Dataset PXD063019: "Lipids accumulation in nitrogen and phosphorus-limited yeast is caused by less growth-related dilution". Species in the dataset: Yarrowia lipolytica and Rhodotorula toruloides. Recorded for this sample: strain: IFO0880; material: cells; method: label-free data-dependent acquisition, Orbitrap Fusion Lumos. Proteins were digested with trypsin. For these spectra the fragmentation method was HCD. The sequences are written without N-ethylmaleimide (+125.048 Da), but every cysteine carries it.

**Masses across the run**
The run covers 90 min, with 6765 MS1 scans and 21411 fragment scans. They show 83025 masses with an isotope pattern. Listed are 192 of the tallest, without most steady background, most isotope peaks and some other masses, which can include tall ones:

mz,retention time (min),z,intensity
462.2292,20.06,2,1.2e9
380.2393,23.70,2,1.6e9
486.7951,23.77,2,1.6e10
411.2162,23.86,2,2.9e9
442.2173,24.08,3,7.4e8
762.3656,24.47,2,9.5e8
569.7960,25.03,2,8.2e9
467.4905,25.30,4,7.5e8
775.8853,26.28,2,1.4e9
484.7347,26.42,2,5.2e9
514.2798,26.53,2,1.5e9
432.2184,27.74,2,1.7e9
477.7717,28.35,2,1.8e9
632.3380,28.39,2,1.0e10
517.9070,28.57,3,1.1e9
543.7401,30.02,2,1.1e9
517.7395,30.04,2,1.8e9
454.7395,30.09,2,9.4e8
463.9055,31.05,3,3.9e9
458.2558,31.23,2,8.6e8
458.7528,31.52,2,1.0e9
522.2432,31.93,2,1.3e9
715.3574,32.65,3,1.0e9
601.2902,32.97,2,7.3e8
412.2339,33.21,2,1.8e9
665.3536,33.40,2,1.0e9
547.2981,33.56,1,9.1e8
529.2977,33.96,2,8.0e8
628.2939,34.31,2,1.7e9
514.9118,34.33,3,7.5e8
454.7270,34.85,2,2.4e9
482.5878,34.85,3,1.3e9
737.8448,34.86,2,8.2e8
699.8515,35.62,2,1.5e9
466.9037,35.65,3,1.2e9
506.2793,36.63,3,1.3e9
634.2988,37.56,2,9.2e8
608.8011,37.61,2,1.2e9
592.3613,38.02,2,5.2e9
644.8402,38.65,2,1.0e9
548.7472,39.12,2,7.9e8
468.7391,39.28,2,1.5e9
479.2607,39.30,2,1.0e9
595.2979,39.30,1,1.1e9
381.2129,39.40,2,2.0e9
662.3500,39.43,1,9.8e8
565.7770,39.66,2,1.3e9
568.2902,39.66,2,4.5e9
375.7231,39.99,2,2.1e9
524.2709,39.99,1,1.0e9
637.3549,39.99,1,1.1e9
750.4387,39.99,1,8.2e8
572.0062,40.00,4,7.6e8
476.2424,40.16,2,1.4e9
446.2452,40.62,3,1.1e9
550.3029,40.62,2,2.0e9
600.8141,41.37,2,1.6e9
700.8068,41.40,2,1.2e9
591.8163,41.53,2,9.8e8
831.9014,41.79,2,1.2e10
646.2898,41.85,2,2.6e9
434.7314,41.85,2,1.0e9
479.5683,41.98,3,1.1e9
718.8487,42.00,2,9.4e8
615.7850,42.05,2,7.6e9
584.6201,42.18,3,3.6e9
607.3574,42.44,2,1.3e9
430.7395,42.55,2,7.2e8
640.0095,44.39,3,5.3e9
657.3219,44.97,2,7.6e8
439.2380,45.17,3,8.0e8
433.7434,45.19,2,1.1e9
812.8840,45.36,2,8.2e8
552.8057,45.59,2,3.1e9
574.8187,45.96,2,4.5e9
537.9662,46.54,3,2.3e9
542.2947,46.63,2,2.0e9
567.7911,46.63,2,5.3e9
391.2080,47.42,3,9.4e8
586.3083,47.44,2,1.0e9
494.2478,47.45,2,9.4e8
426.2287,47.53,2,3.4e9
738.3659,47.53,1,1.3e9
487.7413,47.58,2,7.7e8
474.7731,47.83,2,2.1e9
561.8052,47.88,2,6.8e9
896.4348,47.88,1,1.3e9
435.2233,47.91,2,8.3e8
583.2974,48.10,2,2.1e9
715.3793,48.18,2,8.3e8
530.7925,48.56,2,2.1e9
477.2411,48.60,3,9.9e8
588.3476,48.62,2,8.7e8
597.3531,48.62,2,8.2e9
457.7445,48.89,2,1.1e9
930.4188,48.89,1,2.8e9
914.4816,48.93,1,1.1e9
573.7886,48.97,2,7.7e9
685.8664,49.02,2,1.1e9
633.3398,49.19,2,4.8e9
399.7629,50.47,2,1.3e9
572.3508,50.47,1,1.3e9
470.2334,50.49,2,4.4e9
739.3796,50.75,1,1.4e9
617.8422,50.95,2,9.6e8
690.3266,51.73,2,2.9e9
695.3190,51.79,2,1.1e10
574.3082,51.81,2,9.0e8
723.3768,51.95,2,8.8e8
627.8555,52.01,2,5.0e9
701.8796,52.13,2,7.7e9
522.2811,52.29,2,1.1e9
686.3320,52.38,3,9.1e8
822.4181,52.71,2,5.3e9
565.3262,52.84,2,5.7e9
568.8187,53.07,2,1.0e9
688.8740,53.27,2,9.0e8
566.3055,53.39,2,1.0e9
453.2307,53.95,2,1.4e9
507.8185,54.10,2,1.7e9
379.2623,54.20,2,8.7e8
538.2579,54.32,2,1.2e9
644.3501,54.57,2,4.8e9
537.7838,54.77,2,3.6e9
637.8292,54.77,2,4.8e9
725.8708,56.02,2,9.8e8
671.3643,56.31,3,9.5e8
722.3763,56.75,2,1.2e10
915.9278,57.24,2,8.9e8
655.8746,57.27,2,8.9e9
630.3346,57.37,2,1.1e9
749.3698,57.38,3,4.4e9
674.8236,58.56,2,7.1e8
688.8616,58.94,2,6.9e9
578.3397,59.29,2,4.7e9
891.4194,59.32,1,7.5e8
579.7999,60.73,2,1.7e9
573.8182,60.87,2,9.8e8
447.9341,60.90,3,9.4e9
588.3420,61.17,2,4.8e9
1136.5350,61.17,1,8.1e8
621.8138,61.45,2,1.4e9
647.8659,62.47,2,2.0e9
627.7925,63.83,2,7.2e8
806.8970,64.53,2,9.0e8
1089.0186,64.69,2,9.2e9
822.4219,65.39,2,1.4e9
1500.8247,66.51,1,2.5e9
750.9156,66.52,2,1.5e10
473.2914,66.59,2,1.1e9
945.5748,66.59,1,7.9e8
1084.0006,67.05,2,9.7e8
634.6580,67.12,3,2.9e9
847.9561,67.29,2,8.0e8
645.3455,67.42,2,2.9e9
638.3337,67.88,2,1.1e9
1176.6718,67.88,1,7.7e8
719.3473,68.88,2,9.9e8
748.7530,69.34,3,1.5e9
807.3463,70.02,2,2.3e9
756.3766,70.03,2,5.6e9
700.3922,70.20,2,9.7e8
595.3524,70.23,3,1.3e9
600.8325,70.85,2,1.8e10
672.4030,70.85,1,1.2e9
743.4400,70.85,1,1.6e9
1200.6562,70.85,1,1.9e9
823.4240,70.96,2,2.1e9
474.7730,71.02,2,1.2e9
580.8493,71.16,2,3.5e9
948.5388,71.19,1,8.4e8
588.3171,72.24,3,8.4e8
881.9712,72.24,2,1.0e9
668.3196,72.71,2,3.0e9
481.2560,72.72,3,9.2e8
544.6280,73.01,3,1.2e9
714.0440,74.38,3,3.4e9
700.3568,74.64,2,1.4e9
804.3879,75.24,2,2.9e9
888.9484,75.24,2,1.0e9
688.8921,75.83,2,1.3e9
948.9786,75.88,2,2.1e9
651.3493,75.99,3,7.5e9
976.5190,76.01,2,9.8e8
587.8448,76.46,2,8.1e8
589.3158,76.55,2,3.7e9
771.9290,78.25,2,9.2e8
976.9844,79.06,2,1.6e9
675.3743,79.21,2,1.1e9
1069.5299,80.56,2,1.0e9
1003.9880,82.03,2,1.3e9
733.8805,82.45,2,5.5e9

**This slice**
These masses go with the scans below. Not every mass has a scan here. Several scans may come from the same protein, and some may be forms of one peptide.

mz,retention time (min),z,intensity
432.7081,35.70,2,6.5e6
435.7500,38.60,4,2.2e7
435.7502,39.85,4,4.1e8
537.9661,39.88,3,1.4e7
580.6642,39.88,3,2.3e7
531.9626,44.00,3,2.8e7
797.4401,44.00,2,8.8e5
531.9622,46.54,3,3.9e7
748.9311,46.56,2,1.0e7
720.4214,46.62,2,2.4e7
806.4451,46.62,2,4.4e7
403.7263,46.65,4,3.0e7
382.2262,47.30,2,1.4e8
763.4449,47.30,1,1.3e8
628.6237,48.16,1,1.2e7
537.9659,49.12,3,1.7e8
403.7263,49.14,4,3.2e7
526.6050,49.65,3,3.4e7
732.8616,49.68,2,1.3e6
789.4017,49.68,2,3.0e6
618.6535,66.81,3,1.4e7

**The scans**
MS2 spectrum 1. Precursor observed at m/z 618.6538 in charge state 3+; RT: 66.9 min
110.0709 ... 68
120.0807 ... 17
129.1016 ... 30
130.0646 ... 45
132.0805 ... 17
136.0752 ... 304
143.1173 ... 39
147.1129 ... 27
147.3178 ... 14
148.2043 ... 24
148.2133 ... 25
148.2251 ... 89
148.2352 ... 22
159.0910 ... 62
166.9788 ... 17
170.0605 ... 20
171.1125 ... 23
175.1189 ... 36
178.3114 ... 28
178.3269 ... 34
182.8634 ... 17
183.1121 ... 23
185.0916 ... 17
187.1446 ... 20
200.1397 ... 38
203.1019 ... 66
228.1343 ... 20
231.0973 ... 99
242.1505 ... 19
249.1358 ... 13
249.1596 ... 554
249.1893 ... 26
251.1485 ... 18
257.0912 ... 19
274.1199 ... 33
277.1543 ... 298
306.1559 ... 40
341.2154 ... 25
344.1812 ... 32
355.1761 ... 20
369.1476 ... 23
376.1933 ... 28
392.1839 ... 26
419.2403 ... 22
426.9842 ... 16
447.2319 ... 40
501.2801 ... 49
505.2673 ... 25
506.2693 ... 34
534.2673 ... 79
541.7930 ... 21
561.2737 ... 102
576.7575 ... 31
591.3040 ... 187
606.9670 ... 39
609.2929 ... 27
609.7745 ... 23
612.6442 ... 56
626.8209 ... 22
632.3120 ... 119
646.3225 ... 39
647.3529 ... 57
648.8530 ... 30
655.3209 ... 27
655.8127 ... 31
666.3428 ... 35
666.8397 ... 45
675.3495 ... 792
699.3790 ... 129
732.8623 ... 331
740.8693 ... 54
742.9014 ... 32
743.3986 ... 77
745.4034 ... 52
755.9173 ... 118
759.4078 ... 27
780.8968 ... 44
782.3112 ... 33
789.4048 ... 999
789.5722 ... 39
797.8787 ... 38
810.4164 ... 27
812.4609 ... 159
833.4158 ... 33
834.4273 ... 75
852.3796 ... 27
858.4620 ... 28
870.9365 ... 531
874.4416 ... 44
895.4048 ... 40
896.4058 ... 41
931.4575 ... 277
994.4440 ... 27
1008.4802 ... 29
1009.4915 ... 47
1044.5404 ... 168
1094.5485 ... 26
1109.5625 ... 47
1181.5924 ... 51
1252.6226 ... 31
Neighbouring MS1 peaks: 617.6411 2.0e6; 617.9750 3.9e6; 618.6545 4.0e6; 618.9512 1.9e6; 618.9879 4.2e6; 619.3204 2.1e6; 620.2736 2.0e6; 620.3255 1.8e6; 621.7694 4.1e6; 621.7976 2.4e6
Ranked matches:
- IYLDPAHLGEIANANSR [near certain, 99%]
Explained peaks:
175.12  y1
376.19  y3
447.23  y4
561.27  y5
632.31  y6
745.40  y7
874.44  y8
931.46  y9
1044.54  y10
1181.59  y11
591.30  y11(2+)
626.82  y12(2+)
675.35  y13(2+)
732.86  y14(2+)
789.40  y15(2+)
870.94  y16(2+)
277.15  b2
505.27  b4
810.42  b7
1109.56  b10
647.35  b12(2+)
666.34  y13-H2O(2+)
666.84  y13-NH3(2+)
780.90  y15-NH3(2+)
249.16  a2
612.64  parent-H2O(3+)
143.12  internal LG-CO
171.11  internal LG
251.15  internal HL
306.16  internal PAH
392.18  internal YLD
419.24  internal PAHL
110.07  imm H
136.08  imm Y

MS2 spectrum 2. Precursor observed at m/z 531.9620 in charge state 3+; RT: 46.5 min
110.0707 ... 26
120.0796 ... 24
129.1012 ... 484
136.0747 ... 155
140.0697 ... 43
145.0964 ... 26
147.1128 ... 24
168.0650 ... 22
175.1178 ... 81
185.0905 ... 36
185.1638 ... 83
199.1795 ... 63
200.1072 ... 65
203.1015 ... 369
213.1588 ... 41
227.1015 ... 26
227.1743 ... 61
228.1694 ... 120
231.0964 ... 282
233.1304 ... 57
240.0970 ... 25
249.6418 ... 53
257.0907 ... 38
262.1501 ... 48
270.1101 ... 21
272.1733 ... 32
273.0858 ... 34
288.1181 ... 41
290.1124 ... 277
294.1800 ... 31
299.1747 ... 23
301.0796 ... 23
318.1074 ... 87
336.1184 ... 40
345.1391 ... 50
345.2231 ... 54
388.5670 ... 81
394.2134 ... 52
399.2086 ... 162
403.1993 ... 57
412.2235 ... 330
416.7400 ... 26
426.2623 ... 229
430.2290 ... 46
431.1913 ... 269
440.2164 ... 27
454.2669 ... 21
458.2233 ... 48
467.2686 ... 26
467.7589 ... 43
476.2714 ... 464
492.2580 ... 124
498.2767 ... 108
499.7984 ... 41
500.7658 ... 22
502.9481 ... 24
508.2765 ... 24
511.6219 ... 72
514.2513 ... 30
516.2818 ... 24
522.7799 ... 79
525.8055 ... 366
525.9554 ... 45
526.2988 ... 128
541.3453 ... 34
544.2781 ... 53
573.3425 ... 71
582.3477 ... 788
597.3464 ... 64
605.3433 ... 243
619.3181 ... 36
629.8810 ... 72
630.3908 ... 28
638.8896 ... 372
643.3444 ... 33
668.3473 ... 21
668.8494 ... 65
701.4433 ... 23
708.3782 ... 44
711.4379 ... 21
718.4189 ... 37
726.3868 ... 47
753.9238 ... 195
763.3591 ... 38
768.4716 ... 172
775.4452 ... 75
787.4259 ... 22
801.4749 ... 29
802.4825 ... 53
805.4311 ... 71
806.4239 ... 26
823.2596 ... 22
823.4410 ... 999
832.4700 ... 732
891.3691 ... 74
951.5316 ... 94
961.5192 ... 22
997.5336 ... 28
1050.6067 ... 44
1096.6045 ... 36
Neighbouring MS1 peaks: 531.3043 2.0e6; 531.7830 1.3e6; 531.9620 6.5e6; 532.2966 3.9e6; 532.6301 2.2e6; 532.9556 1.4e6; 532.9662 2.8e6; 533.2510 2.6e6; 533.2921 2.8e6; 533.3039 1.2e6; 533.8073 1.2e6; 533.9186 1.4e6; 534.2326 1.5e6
Ranked matches:
- D(-h2o)GYIIVKPEVVHSR [very likely, 85%]
- other [long shot, 15%]
Explained peaks:
175.12  y1
262.15  y2
399.21  y3
200.11  y3(2+)
498.28  y4
249.64  y4(2+)
597.35  y5
299.17  y5(2+)
726.39  y6
823.44  y7
412.22  y7(2+)
951.53  y8
476.27  y8(2+)
1050.61  y9
525.81  y9(2+)
582.35  y10(2+)
638.89  y11(2+)
426.26  y11(3+)
318.11  b3
431.19  b4
544.28  b5
643.34  b6
997.53  b9
1096.60  b10
708.38  y6-H2O
805.43  y7-H2O
467.27  y8-H2O(2+)
467.76  y8-NH3(2+)
573.34  y10-H2O(2+)
629.88  y11-H2O(2+)
290.11  a3
403.20  a4
516.28  a5
525.96  parent-H2O(3+)
185.16  internal IV-CO
199.18  internal II-CO
213.16  internal IV
227.10  internal PE
227.17  internal II
228.17  internal VK
454.27  internal VKPE
110.07  imm H
136.07  imm Y

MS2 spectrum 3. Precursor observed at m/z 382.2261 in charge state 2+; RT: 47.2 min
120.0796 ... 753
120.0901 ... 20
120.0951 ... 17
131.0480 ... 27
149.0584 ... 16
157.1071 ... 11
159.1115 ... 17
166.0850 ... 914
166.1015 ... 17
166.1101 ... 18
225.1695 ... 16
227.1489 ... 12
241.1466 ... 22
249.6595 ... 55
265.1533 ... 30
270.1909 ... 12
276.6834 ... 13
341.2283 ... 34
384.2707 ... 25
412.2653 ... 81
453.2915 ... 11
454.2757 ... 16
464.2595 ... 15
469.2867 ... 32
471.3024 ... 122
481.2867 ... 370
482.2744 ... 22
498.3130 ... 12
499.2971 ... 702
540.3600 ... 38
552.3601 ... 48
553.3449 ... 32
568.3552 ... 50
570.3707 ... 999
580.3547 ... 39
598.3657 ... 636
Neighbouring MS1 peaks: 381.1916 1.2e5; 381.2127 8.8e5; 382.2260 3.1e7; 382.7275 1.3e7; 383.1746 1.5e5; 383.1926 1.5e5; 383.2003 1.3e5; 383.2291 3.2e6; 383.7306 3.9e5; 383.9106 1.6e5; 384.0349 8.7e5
Ranked matches:
- RLAASVF [near certain, 98%]
Explained peaks:
166.09  y1
265.15  y2
270.19  b2
341.23  b3
412.27  b4
499.30  b5
598.37  b6
481.29  b5-H2O
482.27  b5-NH3
241.15  b5-H2O(2+)
580.35  b6-H2O
384.27  a4
471.30  a5
570.37  a6
120.08  imm F

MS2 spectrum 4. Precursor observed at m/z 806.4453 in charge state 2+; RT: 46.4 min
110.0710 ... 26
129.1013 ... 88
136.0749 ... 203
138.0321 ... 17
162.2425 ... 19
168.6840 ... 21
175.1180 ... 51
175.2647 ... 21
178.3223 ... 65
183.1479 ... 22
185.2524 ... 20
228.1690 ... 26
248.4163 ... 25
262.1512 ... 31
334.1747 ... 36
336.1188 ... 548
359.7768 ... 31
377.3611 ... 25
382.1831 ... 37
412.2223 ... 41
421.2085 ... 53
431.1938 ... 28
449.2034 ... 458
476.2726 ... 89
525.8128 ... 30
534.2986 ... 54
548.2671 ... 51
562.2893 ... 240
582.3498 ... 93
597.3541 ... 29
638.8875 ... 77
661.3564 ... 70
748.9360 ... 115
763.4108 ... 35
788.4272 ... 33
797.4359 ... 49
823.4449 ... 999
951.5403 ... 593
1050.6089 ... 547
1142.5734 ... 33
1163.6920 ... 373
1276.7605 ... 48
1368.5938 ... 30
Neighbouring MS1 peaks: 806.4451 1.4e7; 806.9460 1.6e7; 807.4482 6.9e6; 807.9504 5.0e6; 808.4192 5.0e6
Against scan 2, this peptide measures about 18.01 Da heavier. The peaks in common include scan 2's y7, y7(2+), y8, y8(2+), y9, y9(2+), y10(2+) and y11(2+). Moved by the same mass: that scan's b3 to 336.12, b4 to 449.20, b5 to 562.29, b6 to 661.36.
Ranked matches:
- DGYIIVKPEVVHSR [near certain, 99%]
Explained peaks:
175.12  y1
262.15  y2
597.35  y5
823.44  y7
412.22  y7(2+)
951.54  y8
476.27  y8(2+)
1050.61  y9
525.81  y9(2+)
1163.69  y10
582.35  y10(2+)
1276.76  y11
638.89  y11(2+)
748.94  y13(2+)
336.12  b3
449.20  b4
562.29  b5
661.36  b6
382.18  y3-NH3
431.19  b4-H2O
421.21  a4
797.44  parent-H2O(2+)
228.17  internal VK
334.17  internal GYI
110.07  imm H
136.07  imm Y

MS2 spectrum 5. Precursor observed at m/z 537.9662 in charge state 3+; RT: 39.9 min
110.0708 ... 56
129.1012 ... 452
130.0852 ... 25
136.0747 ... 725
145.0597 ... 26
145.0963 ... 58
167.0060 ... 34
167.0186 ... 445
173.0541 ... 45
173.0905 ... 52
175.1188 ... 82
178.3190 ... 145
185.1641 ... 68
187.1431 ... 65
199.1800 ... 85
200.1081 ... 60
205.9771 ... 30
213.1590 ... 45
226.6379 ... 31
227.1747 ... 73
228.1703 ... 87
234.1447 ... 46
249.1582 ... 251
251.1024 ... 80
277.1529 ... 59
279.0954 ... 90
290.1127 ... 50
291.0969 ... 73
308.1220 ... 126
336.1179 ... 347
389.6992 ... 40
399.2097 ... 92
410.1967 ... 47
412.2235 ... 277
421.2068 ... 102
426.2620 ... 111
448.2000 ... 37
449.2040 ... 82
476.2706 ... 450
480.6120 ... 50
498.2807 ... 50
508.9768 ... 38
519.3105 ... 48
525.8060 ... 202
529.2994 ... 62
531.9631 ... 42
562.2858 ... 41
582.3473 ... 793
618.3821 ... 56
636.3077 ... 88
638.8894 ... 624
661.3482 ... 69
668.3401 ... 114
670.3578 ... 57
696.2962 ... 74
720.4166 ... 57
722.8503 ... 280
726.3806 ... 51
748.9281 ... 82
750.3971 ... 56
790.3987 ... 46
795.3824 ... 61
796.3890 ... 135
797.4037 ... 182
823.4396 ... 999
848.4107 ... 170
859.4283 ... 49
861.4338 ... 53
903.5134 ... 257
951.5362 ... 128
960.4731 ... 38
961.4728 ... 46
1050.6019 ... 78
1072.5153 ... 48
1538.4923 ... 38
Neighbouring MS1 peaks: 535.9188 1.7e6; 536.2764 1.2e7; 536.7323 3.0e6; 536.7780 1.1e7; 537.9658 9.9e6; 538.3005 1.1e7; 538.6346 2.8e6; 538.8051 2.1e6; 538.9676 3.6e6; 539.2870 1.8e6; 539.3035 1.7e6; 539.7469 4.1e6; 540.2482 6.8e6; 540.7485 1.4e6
Same neutral mass as scan 4, in a different charge state, but 7 min earlier. Recurring here: that scan's y7(2+), y8, y8(2+), y9, y9(2+), y10(2+), y11(2+) and y13(2+).
Ranked matches:
- DGYIIVKPEVVHSR [near certain, 99%]
Explained peaks:
175.12  y1
399.21  y3
200.11  y3(2+)
498.28  y4
726.38  y6
823.44  y7
412.22  y7(2+)
951.54  y8
476.27  y8(2+)
1050.60  y9
525.81  y9(2+)
582.35  y10(2+)
638.89  y11(2+)
426.26  y11(3+)
720.42  y12(2+)
480.61  y12(3+)
748.93  y13(2+)
173.05  b2
336.12  b3
449.20  b4
562.29  b5
661.35  b6
145.06  a2
308.12  a3
421.21  a4
531.96  parent-H2O(3+)
185.16  internal IV-CO
199.18  internal II-CO
213.16  internal IV
227.17  internal II
228.17  internal VK
249.16  internal YI-CO
277.15  internal YI
110.07  imm H
136.07  imm Y

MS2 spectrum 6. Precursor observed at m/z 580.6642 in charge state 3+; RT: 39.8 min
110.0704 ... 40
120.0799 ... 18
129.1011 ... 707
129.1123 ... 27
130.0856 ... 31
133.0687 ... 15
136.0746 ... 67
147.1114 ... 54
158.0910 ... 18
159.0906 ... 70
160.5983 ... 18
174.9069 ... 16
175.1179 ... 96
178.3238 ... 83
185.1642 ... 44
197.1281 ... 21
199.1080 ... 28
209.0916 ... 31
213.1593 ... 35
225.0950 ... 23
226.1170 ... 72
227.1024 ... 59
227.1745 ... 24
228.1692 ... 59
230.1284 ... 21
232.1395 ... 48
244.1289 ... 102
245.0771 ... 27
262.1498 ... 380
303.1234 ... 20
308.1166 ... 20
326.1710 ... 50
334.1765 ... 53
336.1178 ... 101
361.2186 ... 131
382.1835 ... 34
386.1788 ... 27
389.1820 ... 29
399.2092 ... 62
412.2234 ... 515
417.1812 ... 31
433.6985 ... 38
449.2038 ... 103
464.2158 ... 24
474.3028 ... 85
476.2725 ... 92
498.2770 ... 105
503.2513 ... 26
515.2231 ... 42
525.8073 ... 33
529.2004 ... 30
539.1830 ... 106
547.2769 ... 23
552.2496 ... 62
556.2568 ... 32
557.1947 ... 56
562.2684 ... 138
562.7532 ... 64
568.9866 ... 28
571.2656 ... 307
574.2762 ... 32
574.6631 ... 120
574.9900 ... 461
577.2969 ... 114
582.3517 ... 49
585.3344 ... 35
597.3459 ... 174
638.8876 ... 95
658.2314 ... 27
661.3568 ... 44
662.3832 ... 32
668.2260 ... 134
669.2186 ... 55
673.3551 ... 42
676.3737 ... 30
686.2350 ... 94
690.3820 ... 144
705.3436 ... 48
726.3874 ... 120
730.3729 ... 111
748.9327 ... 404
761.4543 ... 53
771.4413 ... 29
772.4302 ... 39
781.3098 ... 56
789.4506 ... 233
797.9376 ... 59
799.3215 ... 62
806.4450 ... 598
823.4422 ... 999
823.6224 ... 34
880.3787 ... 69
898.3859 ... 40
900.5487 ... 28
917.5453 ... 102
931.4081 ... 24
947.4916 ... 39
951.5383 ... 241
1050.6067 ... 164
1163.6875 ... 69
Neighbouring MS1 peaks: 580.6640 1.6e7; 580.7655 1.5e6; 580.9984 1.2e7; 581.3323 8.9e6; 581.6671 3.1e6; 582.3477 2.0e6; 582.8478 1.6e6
Against scan 5, the neutral mass is about 128.09 Da heavier. Recurring here: scan 5's y7(2+), y8, y8(2+), y9, y9(2+), y10(2+), y11(2+) and y13(2+). Moved by the same mass: scan 5's b3 to 464.22 (b4 here), b4 to 577.30 (b5 here), b5 to 690.38 (b6 here), b6 to 789.45 (b7 here).
Ranked matches:
- KDGYIIVKPEVVHSR [near certain, 99%]
Explained peaks:
175.12  y1
262.15  y2
399.21  y3
498.28  y4
597.35  y5
726.39  y6
823.44  y7
412.22  y7(2+)
951.54  y8
476.27  y8(2+)
1050.61  y9
525.81  y9(2+)
1163.69  y10
582.35  y10(2+)
638.89  y11(2+)
748.93  y13(2+)
806.45  y14(2+)
244.13  b2
464.22  b4
577.30  b5
690.38  b6
789.45  b7
917.55  b8
158.09  y1-NH3
382.18  y3-NH3
797.94  y14-NH3(2+)
226.12  b2-H2O
227.10  b2-NH3
673.36  b6-NH3
771.44  b7-H2O
772.43  b7-NH3
662.38  b12-H2O(2+)
761.45  a7
574.66  parent-H2O(3+)
574.99  parent-NH3(3+)
185.16  internal IV-CO
213.16  internal IV
227.17  internal II
228.17  internal VK
326.17  internal PEV
334.18  internal GYI
336.12  internal DGY
449.20  internal DGYI
110.07  imm H
129.11  imm R
136.07  imm Y

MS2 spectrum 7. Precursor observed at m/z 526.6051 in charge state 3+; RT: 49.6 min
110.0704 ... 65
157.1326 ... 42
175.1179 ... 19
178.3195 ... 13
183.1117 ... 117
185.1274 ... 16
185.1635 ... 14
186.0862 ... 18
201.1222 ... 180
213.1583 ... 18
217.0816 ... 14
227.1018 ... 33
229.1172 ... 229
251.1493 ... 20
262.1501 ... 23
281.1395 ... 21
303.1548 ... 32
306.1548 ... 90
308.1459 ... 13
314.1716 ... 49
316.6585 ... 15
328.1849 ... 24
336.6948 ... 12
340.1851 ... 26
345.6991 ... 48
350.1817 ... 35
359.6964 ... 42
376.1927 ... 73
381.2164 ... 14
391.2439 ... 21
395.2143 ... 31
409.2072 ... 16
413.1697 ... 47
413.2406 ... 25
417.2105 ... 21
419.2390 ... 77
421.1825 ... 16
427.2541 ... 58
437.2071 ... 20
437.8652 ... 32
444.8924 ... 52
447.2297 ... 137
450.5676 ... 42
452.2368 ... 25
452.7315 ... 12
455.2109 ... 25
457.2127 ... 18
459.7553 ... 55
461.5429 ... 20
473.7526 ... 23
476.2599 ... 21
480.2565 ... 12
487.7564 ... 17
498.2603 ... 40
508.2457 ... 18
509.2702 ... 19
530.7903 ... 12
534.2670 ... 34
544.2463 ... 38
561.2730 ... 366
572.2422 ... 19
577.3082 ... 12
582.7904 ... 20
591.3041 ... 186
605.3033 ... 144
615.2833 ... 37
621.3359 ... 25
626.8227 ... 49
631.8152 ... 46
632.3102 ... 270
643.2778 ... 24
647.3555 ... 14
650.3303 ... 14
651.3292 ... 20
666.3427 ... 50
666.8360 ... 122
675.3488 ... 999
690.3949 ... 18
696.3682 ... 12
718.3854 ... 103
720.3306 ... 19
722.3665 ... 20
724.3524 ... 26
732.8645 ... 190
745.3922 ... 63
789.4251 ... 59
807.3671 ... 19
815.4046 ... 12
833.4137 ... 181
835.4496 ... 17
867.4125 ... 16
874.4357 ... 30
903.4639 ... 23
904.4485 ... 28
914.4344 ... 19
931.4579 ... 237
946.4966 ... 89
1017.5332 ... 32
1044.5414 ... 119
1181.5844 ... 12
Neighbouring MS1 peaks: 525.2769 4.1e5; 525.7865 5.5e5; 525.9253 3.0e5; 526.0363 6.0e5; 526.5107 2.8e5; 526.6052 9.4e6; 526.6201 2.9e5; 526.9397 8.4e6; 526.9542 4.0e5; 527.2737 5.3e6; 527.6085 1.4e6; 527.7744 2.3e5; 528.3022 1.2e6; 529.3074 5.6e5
Relative to scan 1, this peptide measures about 276.15 Da lighter. The peaks in common include scan 1's y7, y8, y9, y10, y11(2+), y12(2+), y13(2+) and y14(2+). Moved by the same mass, divided by the ion's charge: that scan's b4 to 229.12 (b2 here), b7 to 534.27 (b5 here), b10 to 833.41 (b8 here), b12(2+) to 509.27 (b10(2+) here).
Ranked matches:
- LDPAHLGEIANANSR [near certain, 99%]
Explained peaks:
175.12  y1
262.15  y2
376.19  y3
447.23  y4
561.27  y5
281.14  y5(2+)
632.31  y6
316.66  y6(2+)
745.39  y7
874.44  y8
931.46  y9
1044.54  y10
591.30  y11(2+)
626.82  y12(2+)
675.35  y13(2+)
450.57  y13(3+)
732.86  y14(2+)
229.12  b2
534.27  b5
647.36  b6
833.41  b8
417.21  b8(2+)
946.50  b9
473.75  b9(2+)
1017.53  b10
509.27  b10(2+)
544.25  y5-NH3
615.28  y6-NH3
308.15  y6-NH3(2+)
914.43  y9-NH3
582.79  y11-NH3(2+)
666.34  y13-H2O(2+)
666.84  y13-NH3(2+)
724.35  y14-NH3(2+)
815.40  b8-H2O
201.12  a2
157.13  internal IA-CO
185.13  internal IA
186.09  internal AN
251.15  internal HL
306.15  internal PAH
314.17  internal EIA
413.24  internal LGEI
419.24  internal PAHL
421.18  internal DPAH
476.26  internal PAHLG
605.30  internal PAHLGE
110.07  imm H

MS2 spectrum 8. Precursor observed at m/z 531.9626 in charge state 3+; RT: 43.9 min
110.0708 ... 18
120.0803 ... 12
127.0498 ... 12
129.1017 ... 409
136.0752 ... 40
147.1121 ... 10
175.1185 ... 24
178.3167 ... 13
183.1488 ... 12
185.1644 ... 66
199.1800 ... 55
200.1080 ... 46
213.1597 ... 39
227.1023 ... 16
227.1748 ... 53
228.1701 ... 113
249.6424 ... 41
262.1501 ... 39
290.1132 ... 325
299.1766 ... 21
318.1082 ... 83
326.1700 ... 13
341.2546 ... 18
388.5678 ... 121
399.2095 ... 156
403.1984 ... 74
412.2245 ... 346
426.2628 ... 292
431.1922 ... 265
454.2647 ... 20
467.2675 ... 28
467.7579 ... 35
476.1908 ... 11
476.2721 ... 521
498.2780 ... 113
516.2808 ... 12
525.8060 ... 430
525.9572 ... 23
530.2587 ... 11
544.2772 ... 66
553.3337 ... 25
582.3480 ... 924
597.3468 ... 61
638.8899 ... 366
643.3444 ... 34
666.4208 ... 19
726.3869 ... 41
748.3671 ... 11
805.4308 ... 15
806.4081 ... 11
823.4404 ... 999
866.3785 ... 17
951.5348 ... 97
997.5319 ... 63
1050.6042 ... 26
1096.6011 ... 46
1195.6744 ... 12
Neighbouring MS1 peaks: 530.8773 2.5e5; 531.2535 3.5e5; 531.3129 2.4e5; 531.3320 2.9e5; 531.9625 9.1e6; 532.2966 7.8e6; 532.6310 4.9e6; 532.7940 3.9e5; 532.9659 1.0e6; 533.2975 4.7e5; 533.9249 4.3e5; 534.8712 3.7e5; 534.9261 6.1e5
The same precursor as scan 2, but 3 min earlier. Shared peaks include that scan's y7(2+), y8, y8(2+), y9, y9(2+), y10(2+), y11(2+) and y11(3+).
Ranked matches:
- D(-h2o)GYIIVKPEVVHSR [very likely, 85%]
- other [long shot, 15%]
Explained peaks:
175.12  y1
262.15  y2
399.21  y3
200.11  y3(2+)
498.28  y4
249.64  y4(2+)
597.35  y5
299.18  y5(2+)
726.39  y6
823.44  y7
412.22  y7(2+)
951.53  y8
476.27  y8(2+)
1050.60  y9
525.81  y9(2+)
582.35  y10(2+)
638.89  y11(2+)
426.26  y11(3+)
318.11  b3
431.19  b4
544.28  b5
643.34  b6
997.53  b9
1096.60  b10
1195.67  b11
805.43  y7-H2O
806.41  y7-NH3
467.27  y8-H2O(2+)
467.76  y8-NH3(2+)
127.05  a2
290.11  a3
403.20  a4
516.28  a5
525.96  parent-H2O(3+)
185.16  internal IV-CO
199.18  internal II-CO
213.16  internal IV
227.10  internal PE
227.17  internal II
228.17  internal VK
326.17  internal PEV
341.25  internal IVK
454.26  internal VKPE
110.07  imm H
136.08  imm Y

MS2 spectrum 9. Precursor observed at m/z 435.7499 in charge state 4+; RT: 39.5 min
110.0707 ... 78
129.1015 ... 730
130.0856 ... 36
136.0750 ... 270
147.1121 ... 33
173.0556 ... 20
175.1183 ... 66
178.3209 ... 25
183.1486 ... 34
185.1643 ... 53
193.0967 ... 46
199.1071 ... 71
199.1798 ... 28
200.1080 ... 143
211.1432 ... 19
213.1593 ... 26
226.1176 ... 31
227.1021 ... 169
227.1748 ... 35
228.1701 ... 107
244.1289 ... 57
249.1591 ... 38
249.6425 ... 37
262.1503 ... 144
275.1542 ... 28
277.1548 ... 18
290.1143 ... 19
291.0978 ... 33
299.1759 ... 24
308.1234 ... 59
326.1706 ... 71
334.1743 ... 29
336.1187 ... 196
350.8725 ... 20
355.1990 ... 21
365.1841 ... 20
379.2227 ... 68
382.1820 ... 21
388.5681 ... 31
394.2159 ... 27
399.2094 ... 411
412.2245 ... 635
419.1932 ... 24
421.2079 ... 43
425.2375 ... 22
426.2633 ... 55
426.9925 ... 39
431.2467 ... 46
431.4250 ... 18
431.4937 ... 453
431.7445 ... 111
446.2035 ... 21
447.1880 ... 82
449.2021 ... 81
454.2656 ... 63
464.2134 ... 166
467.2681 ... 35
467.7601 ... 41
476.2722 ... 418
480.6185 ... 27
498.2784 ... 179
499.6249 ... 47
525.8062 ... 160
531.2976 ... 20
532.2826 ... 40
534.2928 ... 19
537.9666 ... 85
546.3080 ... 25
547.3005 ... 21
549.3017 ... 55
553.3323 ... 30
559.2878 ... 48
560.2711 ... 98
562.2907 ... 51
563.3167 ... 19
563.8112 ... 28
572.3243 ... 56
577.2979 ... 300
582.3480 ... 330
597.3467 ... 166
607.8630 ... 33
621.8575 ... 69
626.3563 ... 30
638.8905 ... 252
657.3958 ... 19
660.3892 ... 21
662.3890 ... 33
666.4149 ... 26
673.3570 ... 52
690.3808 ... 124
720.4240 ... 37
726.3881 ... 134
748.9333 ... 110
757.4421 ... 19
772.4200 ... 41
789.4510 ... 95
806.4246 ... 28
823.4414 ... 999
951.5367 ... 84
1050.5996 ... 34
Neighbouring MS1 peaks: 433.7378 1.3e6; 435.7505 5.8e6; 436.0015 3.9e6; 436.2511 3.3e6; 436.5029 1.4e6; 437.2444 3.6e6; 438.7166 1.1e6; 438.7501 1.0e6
The same neutral mass as scan 6, at another charge and at about the same time. Recurring here: that scan's y7(2+), y8, y8(2+), y9, y9(2+), y10(2+), y11(2+) and y13(2+).
Ranked matches:
- KDGYIIVKPEVVHSR [near certain, 99%]
Explained peaks:
175.12  y1
262.15  y2
399.21  y3
200.11  y3(2+)
498.28  y4
249.64  y4(2+)
597.35  y5
299.18  y5(2+)
726.39  y6
823.44  y7
412.22  y7(2+)
275.15  y7(3+)
951.54  y8
476.27  y8(2+)
1050.60  y9
525.81  y9(2+)
350.87  y9(3+)
582.35  y10(2+)
388.57  y10(3+)
638.89  y11(2+)
426.26  y11(3+)
720.42  y12(2+)
480.62  y12(3+)
748.93  y13(2+)
499.62  y13(3+)
537.97  y14(3+)
244.13  b2
464.21  b4
577.30  b5
690.38  b6
789.45  b7
572.32  b10(2+)
621.86  b11(2+)
382.18  y3-NH3
467.27  y8-H2O(2+)
467.76  y8-NH3(2+)
226.12  b2-H2O
227.10  b2-NH3
446.20  b4-H2O
447.19  b4-NH3
559.29  b5-H2O
560.27  b5-NH3
673.36  b6-NH3
772.42  b7-NH3
563.32  b10-H2O(2+)
563.81  b10-NH3(2+)
662.39  b12-H2O(2+)
549.30  a5
431.25  parent-H2O(4+)
431.49  parent-NH3(4+)
173.06  internal DG
185.16  internal IV-CO
199.18  internal II-CO
213.16  internal IV
227.17  internal II
228.17  internal VK
249.16  internal YI-CO
277.15  internal YI
326.17  internal PEV
334.17  internal GYI
336.12  internal DGY
355.20  internal KPE
425.24  internal PEVV
449.20  internal DGYI
454.27  internal VKPE
110.07  imm H
136.08  imm Y
431.74  parent-NH3(4+) M+1

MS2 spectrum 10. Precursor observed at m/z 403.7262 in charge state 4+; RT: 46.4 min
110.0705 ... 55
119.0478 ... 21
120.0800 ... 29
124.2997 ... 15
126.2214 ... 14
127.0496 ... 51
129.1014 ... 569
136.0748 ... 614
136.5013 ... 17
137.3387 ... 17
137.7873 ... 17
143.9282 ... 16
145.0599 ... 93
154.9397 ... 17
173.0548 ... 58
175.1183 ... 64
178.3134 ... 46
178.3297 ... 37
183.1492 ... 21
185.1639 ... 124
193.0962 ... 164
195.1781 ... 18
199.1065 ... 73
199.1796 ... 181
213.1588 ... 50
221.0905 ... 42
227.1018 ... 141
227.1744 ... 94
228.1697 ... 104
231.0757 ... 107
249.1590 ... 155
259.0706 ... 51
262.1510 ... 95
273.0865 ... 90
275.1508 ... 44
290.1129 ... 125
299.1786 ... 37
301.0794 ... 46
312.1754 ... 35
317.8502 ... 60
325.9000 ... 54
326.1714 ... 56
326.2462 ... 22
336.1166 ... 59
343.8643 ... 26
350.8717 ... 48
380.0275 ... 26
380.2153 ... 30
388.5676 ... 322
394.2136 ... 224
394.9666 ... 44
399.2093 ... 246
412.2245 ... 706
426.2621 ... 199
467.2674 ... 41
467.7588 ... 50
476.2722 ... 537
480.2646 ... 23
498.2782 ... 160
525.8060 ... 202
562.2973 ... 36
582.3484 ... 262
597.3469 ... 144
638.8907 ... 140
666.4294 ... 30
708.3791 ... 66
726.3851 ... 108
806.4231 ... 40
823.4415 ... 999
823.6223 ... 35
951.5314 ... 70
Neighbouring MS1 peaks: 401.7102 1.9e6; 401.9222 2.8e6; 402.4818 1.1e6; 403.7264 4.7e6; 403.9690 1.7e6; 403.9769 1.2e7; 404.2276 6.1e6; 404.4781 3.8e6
The same neutral mass as scan 4, at another charge and at about the same time. The peaks in common include scan 4's y5, y7, y7(2+), y8, y8(2+), y9(2+), y10(2+) and y11(2+).
Ranked matches:
- DGYIIVKPEVVHSR [near certain, 99%]
Explained peaks:
175.12  y1
262.15  y2
399.21  y3
498.28  y4
597.35  y5
299.18  y5(2+)
726.39  y6
823.44  y7
412.22  y7(2+)
275.15  y7(3+)
951.53  y8
476.27  y8(2+)
317.85  y8(3+)
525.81  y9(2+)
350.87  y9(3+)
582.35  y10(2+)
388.57  y10(3+)
638.89  y11(2+)
426.26  y11(3+)
173.05  b2
336.12  b3
480.26  y4-H2O
708.38  y6-H2O
467.27  y8-H2O(2+)
467.76  y8-NH3(2+)
145.06  a2
185.16  internal IV-CO
193.10  internal GY-CO
199.11  internal PE-CO
199.18  internal II-CO
213.16  internal IV
221.09  internal GY
227.10  internal PE
227.17  internal II
228.17  internal VK
326.17  internal PEV
326.25  internal IIV
562.30  internal PEVVH
110.07  imm H
136.07  imm Y

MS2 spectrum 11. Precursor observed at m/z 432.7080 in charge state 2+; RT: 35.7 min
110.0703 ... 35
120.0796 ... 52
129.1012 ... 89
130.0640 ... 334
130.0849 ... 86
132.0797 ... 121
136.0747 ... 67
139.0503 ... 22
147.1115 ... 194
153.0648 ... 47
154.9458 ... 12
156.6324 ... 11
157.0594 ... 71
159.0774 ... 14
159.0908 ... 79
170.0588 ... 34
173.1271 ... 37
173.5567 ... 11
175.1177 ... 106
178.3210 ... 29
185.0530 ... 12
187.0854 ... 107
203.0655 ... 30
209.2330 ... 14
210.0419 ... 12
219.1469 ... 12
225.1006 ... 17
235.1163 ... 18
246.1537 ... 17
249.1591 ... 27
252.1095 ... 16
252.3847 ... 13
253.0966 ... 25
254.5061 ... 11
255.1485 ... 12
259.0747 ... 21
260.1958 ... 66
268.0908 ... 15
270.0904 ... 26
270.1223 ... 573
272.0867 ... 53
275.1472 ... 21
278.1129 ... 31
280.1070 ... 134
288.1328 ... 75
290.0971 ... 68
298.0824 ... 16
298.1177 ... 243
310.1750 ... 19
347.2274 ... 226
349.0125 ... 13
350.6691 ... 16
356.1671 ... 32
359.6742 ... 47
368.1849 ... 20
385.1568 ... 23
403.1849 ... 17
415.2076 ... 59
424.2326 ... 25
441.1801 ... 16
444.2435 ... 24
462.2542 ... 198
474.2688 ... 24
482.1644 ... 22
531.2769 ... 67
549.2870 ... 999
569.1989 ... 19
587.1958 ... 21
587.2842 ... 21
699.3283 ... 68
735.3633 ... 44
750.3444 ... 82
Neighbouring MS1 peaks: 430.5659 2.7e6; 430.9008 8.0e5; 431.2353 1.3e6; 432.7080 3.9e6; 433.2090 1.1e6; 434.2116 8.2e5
Ranked matches:
- EWSDSLK [near certain, 99%]
Explained peaks:
147.11  y1
260.20  y2
347.23  y3
462.25  y4
549.29  y5
275.15  y5(2+)
735.36  y6
368.18  y6(2+)
129.10  y1-H2O
130.08  y1-NH3
444.24  y4-H2O
531.28  y5-H2O
359.67  y6-NH3(2+)
298.12  b2-H2O
288.13  a2
185.05  internal SD-H2O
203.07  internal SD
272.09  internal SDS-H2O
290.10  internal SDS
159.09  imm W

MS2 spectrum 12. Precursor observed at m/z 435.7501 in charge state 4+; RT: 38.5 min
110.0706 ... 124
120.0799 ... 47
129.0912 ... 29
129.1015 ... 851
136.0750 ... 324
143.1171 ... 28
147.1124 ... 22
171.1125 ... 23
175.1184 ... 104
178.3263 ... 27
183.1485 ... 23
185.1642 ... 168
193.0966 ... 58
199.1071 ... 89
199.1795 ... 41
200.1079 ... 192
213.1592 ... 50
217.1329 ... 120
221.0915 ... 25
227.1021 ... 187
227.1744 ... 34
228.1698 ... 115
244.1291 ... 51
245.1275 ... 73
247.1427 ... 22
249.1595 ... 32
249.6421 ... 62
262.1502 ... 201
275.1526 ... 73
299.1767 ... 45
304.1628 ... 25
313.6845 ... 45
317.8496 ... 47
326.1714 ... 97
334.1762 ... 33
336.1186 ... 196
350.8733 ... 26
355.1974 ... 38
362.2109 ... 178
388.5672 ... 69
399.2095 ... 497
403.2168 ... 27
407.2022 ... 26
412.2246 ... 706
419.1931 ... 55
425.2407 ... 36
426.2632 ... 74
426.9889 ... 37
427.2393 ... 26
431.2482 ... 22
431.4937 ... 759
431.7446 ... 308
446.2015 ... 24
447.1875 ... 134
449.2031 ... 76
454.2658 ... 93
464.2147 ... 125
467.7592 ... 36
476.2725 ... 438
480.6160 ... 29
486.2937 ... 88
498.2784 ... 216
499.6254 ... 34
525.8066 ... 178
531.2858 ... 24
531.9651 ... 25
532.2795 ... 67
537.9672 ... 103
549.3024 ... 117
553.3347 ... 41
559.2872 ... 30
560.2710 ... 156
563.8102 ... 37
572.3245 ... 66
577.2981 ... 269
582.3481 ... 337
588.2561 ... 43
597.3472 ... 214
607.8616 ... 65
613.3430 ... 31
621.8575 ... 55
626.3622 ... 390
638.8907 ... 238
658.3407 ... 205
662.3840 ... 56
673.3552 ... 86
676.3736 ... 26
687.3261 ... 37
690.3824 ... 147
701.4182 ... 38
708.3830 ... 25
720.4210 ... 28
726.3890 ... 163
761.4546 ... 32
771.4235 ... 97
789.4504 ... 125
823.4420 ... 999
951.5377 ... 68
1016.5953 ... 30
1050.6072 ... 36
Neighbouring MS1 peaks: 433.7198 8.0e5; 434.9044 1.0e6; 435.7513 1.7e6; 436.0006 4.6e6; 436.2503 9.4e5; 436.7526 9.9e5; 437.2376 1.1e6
The same neutral mass as scan 6, in a different charge state. The peaks in common include scan 6's y7, y7(2+), y8, y8(2+), y9, y9(2+), y10(2+) and y11(2+).
Ranked matches:
- KDGYIIVKPEVVHSR [near certain, 99%]
Explained peaks:
175.12  y1
262.15  y2
399.21  y3
200.11  y3(2+)
498.28  y4
249.64  y4(2+)
597.35  y5
299.18  y5(2+)
726.39  y6
823.44  y7
412.22  y7(2+)
275.15  y7(3+)
951.54  y8
476.27  y8(2+)
317.85  y8(3+)
1050.61  y9
525.81  y9(2+)
350.87  y9(3+)
582.35  y10(2+)
388.57  y10(3+)
638.89  y11(2+)
426.26  y11(3+)
720.42  y12(2+)
480.62  y12(3+)
499.63  y13(3+)
537.97  y14(3+)
244.13  b2
464.21  b4
577.30  b5
690.38  b6
789.45  b7
572.32  b10(2+)
621.86  b11(2+)
245.13  y2-NH3
708.38  y6-H2O
403.22  y7-H2O(2+)
467.76  y8-NH3(2+)
227.10  b2-NH3
446.20  b4-H2O
447.19  b4-NH3
559.29  b5-H2O
560.27  b5-NH3
673.36  b6-NH3
563.81  b10-NH3(2+)
613.34  b11-NH3(2+)
662.38  b12-H2O(2+)
549.30  a5
761.45  a7
431.25  parent-H2O(4+)
431.49  parent-NH3(4+)
185.16  internal IV-CO
193.10  internal GY-CO
199.18  internal II-CO
213.16  internal IV
221.09  internal GY
227.17  internal II
228.17  internal VK
326.17  internal PEV
334.18  internal GYI
336.12  internal DGY
355.20  internal KPE
425.24  internal PEVV
449.20  internal DGYI
454.27  internal VKPE
110.07  imm H
136.08  imm Y
431.74  parent-NH3(4+) M+1

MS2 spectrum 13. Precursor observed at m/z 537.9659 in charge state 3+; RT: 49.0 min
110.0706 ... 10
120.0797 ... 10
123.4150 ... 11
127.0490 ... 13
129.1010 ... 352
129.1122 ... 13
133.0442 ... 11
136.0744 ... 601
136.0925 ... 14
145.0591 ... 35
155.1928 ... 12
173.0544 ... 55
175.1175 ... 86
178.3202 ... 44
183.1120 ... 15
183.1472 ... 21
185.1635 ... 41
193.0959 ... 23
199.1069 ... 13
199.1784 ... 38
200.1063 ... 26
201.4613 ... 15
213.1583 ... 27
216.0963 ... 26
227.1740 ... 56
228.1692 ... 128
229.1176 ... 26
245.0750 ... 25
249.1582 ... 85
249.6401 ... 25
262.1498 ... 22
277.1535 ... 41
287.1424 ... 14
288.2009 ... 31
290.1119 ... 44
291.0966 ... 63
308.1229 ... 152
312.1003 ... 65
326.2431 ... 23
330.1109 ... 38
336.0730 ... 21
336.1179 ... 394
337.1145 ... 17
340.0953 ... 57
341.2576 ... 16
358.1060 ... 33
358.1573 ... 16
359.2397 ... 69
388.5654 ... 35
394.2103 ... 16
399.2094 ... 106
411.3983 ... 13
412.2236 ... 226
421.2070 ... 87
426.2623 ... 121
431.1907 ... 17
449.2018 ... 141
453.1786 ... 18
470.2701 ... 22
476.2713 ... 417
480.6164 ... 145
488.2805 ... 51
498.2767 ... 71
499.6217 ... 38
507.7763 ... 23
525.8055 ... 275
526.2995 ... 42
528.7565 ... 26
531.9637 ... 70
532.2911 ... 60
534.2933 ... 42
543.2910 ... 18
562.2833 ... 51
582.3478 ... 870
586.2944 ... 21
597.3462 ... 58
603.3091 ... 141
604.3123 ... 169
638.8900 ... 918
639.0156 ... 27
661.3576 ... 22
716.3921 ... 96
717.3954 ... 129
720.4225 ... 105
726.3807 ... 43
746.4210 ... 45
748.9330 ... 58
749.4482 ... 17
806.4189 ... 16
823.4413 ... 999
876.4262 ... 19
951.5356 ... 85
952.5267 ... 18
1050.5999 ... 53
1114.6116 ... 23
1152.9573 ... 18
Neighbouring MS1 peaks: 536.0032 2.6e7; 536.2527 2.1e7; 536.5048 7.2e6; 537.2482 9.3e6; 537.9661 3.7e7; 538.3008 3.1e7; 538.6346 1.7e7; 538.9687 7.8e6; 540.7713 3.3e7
The same neutral mass as scan 4, at another charge, but 3 min later. Recurring here: that scan's y7(2+), y8, y8(2+), y9, y9(2+), y10(2+), y11(2+) and y13(2+).
Ranked matches:
- DGYIIVKPEVVHSR [near certain, 99%]
Explained peaks:
175.12  y1
262.15  y2
399.21  y3
200.11  y3(2+)
498.28  y4
249.64  y4(2+)
597.35  y5
726.38  y6
823.44  y7
412.22  y7(2+)
951.54  y8
476.27  y8(2+)
1050.60  y9
525.81  y9(2+)
582.35  y10(2+)
638.89  y11(2+)
426.26  y11(3+)
720.42  y12(2+)
480.62  y12(3+)
748.93  y13(2+)
499.62  y13(3+)
173.05  b2
336.12  b3
449.20  b4
562.28  b5
661.36  b6
1114.61  b10
806.42  y7-NH3
431.19  b4-H2O
145.06  a2
308.12  a3
421.21  a4
534.29  a5
531.96  parent-H2O(3+)
532.29  parent-NH3(3+)
185.16  internal IV-CO
199.18  internal II-CO
213.16  internal IV
227.17  internal II
228.17  internal VK
229.12  internal EV
249.16  internal YI-CO
277.15  internal YI
326.24  internal IIV
110.07  imm H
129.11  imm R
136.07  imm Y

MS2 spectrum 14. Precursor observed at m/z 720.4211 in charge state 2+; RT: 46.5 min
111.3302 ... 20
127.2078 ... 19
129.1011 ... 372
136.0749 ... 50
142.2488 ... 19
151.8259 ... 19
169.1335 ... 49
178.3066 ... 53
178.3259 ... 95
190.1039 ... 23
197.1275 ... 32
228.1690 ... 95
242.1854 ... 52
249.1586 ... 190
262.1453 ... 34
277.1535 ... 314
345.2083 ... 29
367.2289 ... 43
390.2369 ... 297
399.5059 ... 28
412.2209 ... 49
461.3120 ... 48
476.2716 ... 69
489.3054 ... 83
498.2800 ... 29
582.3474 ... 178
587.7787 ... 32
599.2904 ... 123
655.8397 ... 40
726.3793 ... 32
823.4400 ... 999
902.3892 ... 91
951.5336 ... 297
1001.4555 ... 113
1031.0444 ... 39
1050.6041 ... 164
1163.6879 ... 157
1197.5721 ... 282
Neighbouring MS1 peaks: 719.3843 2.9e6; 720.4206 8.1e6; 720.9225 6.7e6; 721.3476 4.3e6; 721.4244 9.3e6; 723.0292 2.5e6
Against scan 10, this peptide measures about 172.05 Da lighter. The peaks in common include scan 10's y4, y6, y7, y7(2+), y8, y8(2+) and y10(2+).
Ranked matches:
- YIIVKPEVVHSR [near certain, 99%]
Explained peaks:
498.28  y4
726.38  y6
823.44  y7
412.22  y7(2+)
951.53  y8
476.27  y8(2+)
1050.60  y9
1163.69  y10
582.35  y10(2+)
277.15  b2
390.24  b3
489.31  b4
249.16  a2
461.31  a4
228.17  internal VK
136.07  imm Y

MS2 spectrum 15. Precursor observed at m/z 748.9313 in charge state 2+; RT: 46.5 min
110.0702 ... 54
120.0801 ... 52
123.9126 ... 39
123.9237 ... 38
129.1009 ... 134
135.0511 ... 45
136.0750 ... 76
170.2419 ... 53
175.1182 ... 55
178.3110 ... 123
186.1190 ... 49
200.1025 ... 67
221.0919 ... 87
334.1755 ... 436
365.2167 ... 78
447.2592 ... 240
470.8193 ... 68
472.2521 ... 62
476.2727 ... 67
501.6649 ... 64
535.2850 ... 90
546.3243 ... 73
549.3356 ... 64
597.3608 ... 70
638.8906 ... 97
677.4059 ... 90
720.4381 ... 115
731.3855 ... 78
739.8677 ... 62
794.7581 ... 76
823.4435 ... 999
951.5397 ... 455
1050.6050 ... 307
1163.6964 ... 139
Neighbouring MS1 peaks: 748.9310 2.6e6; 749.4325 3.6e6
Against scan 14, this peptide measures about 57.02 Da heavier. Shared peaks include that scan's y7, y8, y8(2+), y9 and y10. Moved by the same mass: that scan's b2 to 334.18 (b3 here), b3 to 447.26 (b4 here), b4 to 546.32 (b5 here).
Ranked matches:
- GYIIVKPEVVHSR [near certain, 99%]
Explained peaks:
175.12  y1
823.44  y7
951.54  y8
476.27  y8(2+)
1050.61  y9
1163.70  y10
638.89  y11(2+)
221.09  b2
334.18  b3
447.26  b4
546.32  b5
110.07  imm H
136.08  imm Y

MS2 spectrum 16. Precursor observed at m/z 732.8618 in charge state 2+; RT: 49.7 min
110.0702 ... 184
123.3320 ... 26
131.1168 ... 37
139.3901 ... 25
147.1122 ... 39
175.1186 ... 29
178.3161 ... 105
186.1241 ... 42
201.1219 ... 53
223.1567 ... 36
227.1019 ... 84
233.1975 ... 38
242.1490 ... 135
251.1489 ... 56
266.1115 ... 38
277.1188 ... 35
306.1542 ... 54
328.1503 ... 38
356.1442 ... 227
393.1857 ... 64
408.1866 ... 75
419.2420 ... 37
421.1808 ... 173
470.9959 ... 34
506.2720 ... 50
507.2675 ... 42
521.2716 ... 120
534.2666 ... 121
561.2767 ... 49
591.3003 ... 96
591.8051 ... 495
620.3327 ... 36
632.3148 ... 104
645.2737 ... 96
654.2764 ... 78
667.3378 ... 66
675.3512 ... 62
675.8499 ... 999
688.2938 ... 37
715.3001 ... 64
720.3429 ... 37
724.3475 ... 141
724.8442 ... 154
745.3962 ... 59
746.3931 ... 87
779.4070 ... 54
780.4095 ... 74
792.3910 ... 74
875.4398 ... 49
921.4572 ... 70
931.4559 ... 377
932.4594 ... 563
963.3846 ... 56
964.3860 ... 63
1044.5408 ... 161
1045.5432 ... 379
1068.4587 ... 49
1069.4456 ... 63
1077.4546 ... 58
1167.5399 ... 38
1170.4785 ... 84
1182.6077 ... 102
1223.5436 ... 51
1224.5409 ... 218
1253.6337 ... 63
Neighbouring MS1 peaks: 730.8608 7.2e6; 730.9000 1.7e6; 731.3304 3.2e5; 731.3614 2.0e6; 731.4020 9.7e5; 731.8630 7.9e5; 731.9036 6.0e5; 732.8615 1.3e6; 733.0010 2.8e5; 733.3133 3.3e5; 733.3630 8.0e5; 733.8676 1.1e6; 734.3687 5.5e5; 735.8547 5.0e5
Compared with scan 7, this peptide measures about 113.08 Da lighter. Recurring here: that scan's y1, y5, y6, y7, y9, y10 and y13(2+). Shifted by that mass: that scan's b5 to 421.18 (b4 here), b6 to 534.27 (b5 here), b8 to 720.34 (b7 here).
Ranked matches:
- DPAHLGEIANANSR [near certain, 99%]
Explained peaks:
175.12  y1
561.28  y5
632.31  y6
745.40  y7
931.46  y9
1044.54  y10
675.35  y13(2+)
421.18  b4
534.27  b5
591.30  b6
720.34  b7
266.11  b3-H2O
393.19  a4
506.27  a5
724.35  parent-NH3(2+)
306.15  internal PAH
419.24  internal PAHL
110.07  imm H
724.84  parent-NH3(2+) M+1

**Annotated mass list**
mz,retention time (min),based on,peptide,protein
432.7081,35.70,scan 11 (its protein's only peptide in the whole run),EWSDSLK,[histone H3]-trimethyl-L-lysine(9) demethylase (A0A0K3CCW9) (rests on one peptide)
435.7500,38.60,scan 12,KDGYIIVKPEVVHSR,60S ribosomal protein l19 (A0A511K6X1)
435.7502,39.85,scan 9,KDGYIIVKPEVVHSR,60S ribosomal protein l19 (A0A511K6X1)
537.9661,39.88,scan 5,DGYIIVKPEVVHSR,60S ribosomal protein l19 (A0A511K6X1)
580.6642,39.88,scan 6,KDGYIIVKPEVVHSR,60S ribosomal protein l19 (A0A511K6X1)
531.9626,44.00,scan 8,D(-h2o)GYIIVKPEVVHSR,60S ribosomal protein l19 (A0A511K6X1)
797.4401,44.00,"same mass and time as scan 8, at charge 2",D(-h2o)GYIIVKPEVVHSR,60S ribosomal protein l19 (A0A511K6X1)
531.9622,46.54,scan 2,D(-h2o)GYIIVKPEVVHSR,60S ribosomal protein l19 (A0A511K6X1)
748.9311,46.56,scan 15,GYIIVKPEVVHSR,60S ribosomal protein l19 (A0A511K6X1)
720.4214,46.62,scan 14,YIIVKPEVVHSR,60S ribosomal protein l19 (A0A511K6X1)
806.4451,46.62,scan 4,DGYIIVKPEVVHSR,60S ribosomal protein l19 (A0A511K6X1)
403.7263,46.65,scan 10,DGYIIVKPEVVHSR,60S ribosomal protein l19 (A0A511K6X1)
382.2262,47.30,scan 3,RLAASVF,60S ribosomal protein l19 (A0A511K6X1)
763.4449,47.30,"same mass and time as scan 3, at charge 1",RLAASVF,60S ribosomal protein l19 (A0A511K6X1)
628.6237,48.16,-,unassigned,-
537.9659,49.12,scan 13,DGYIIVKPEVVHSR,60S ribosomal protein l19 (A0A511K6X1)
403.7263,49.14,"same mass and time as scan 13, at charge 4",DGYIIVKPEVVHSR,60S ribosomal protein l19 (A0A511K6X1)
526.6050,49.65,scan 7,LDPAHLGEIANANSR,60S ribosomal protein l19 (A0A511K6X1)
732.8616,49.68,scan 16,DPAHLGEIANANSR,60S ribosomal protein l19 (A0A511K6X1)
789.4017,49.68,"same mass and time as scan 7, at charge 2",LDPAHLGEIANANSR,60S ribosomal protein l19 (A0A511K6X1)
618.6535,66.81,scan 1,IYLDPAHLGEIANANSR,60S ribosomal protein l19 (A0A511K6X1)

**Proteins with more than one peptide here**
- Scans 1, 2, 3, 4, 5, 6, 7, 8, 9, 10, 12, 13, 14, 15 and 16: 8 peptides of 60S ribosomal protein l19 (Rt10032_c01g0106, A0A511K6X1). These scans cover residues 9-15, 22-38 and 46-60 of its 202 residues.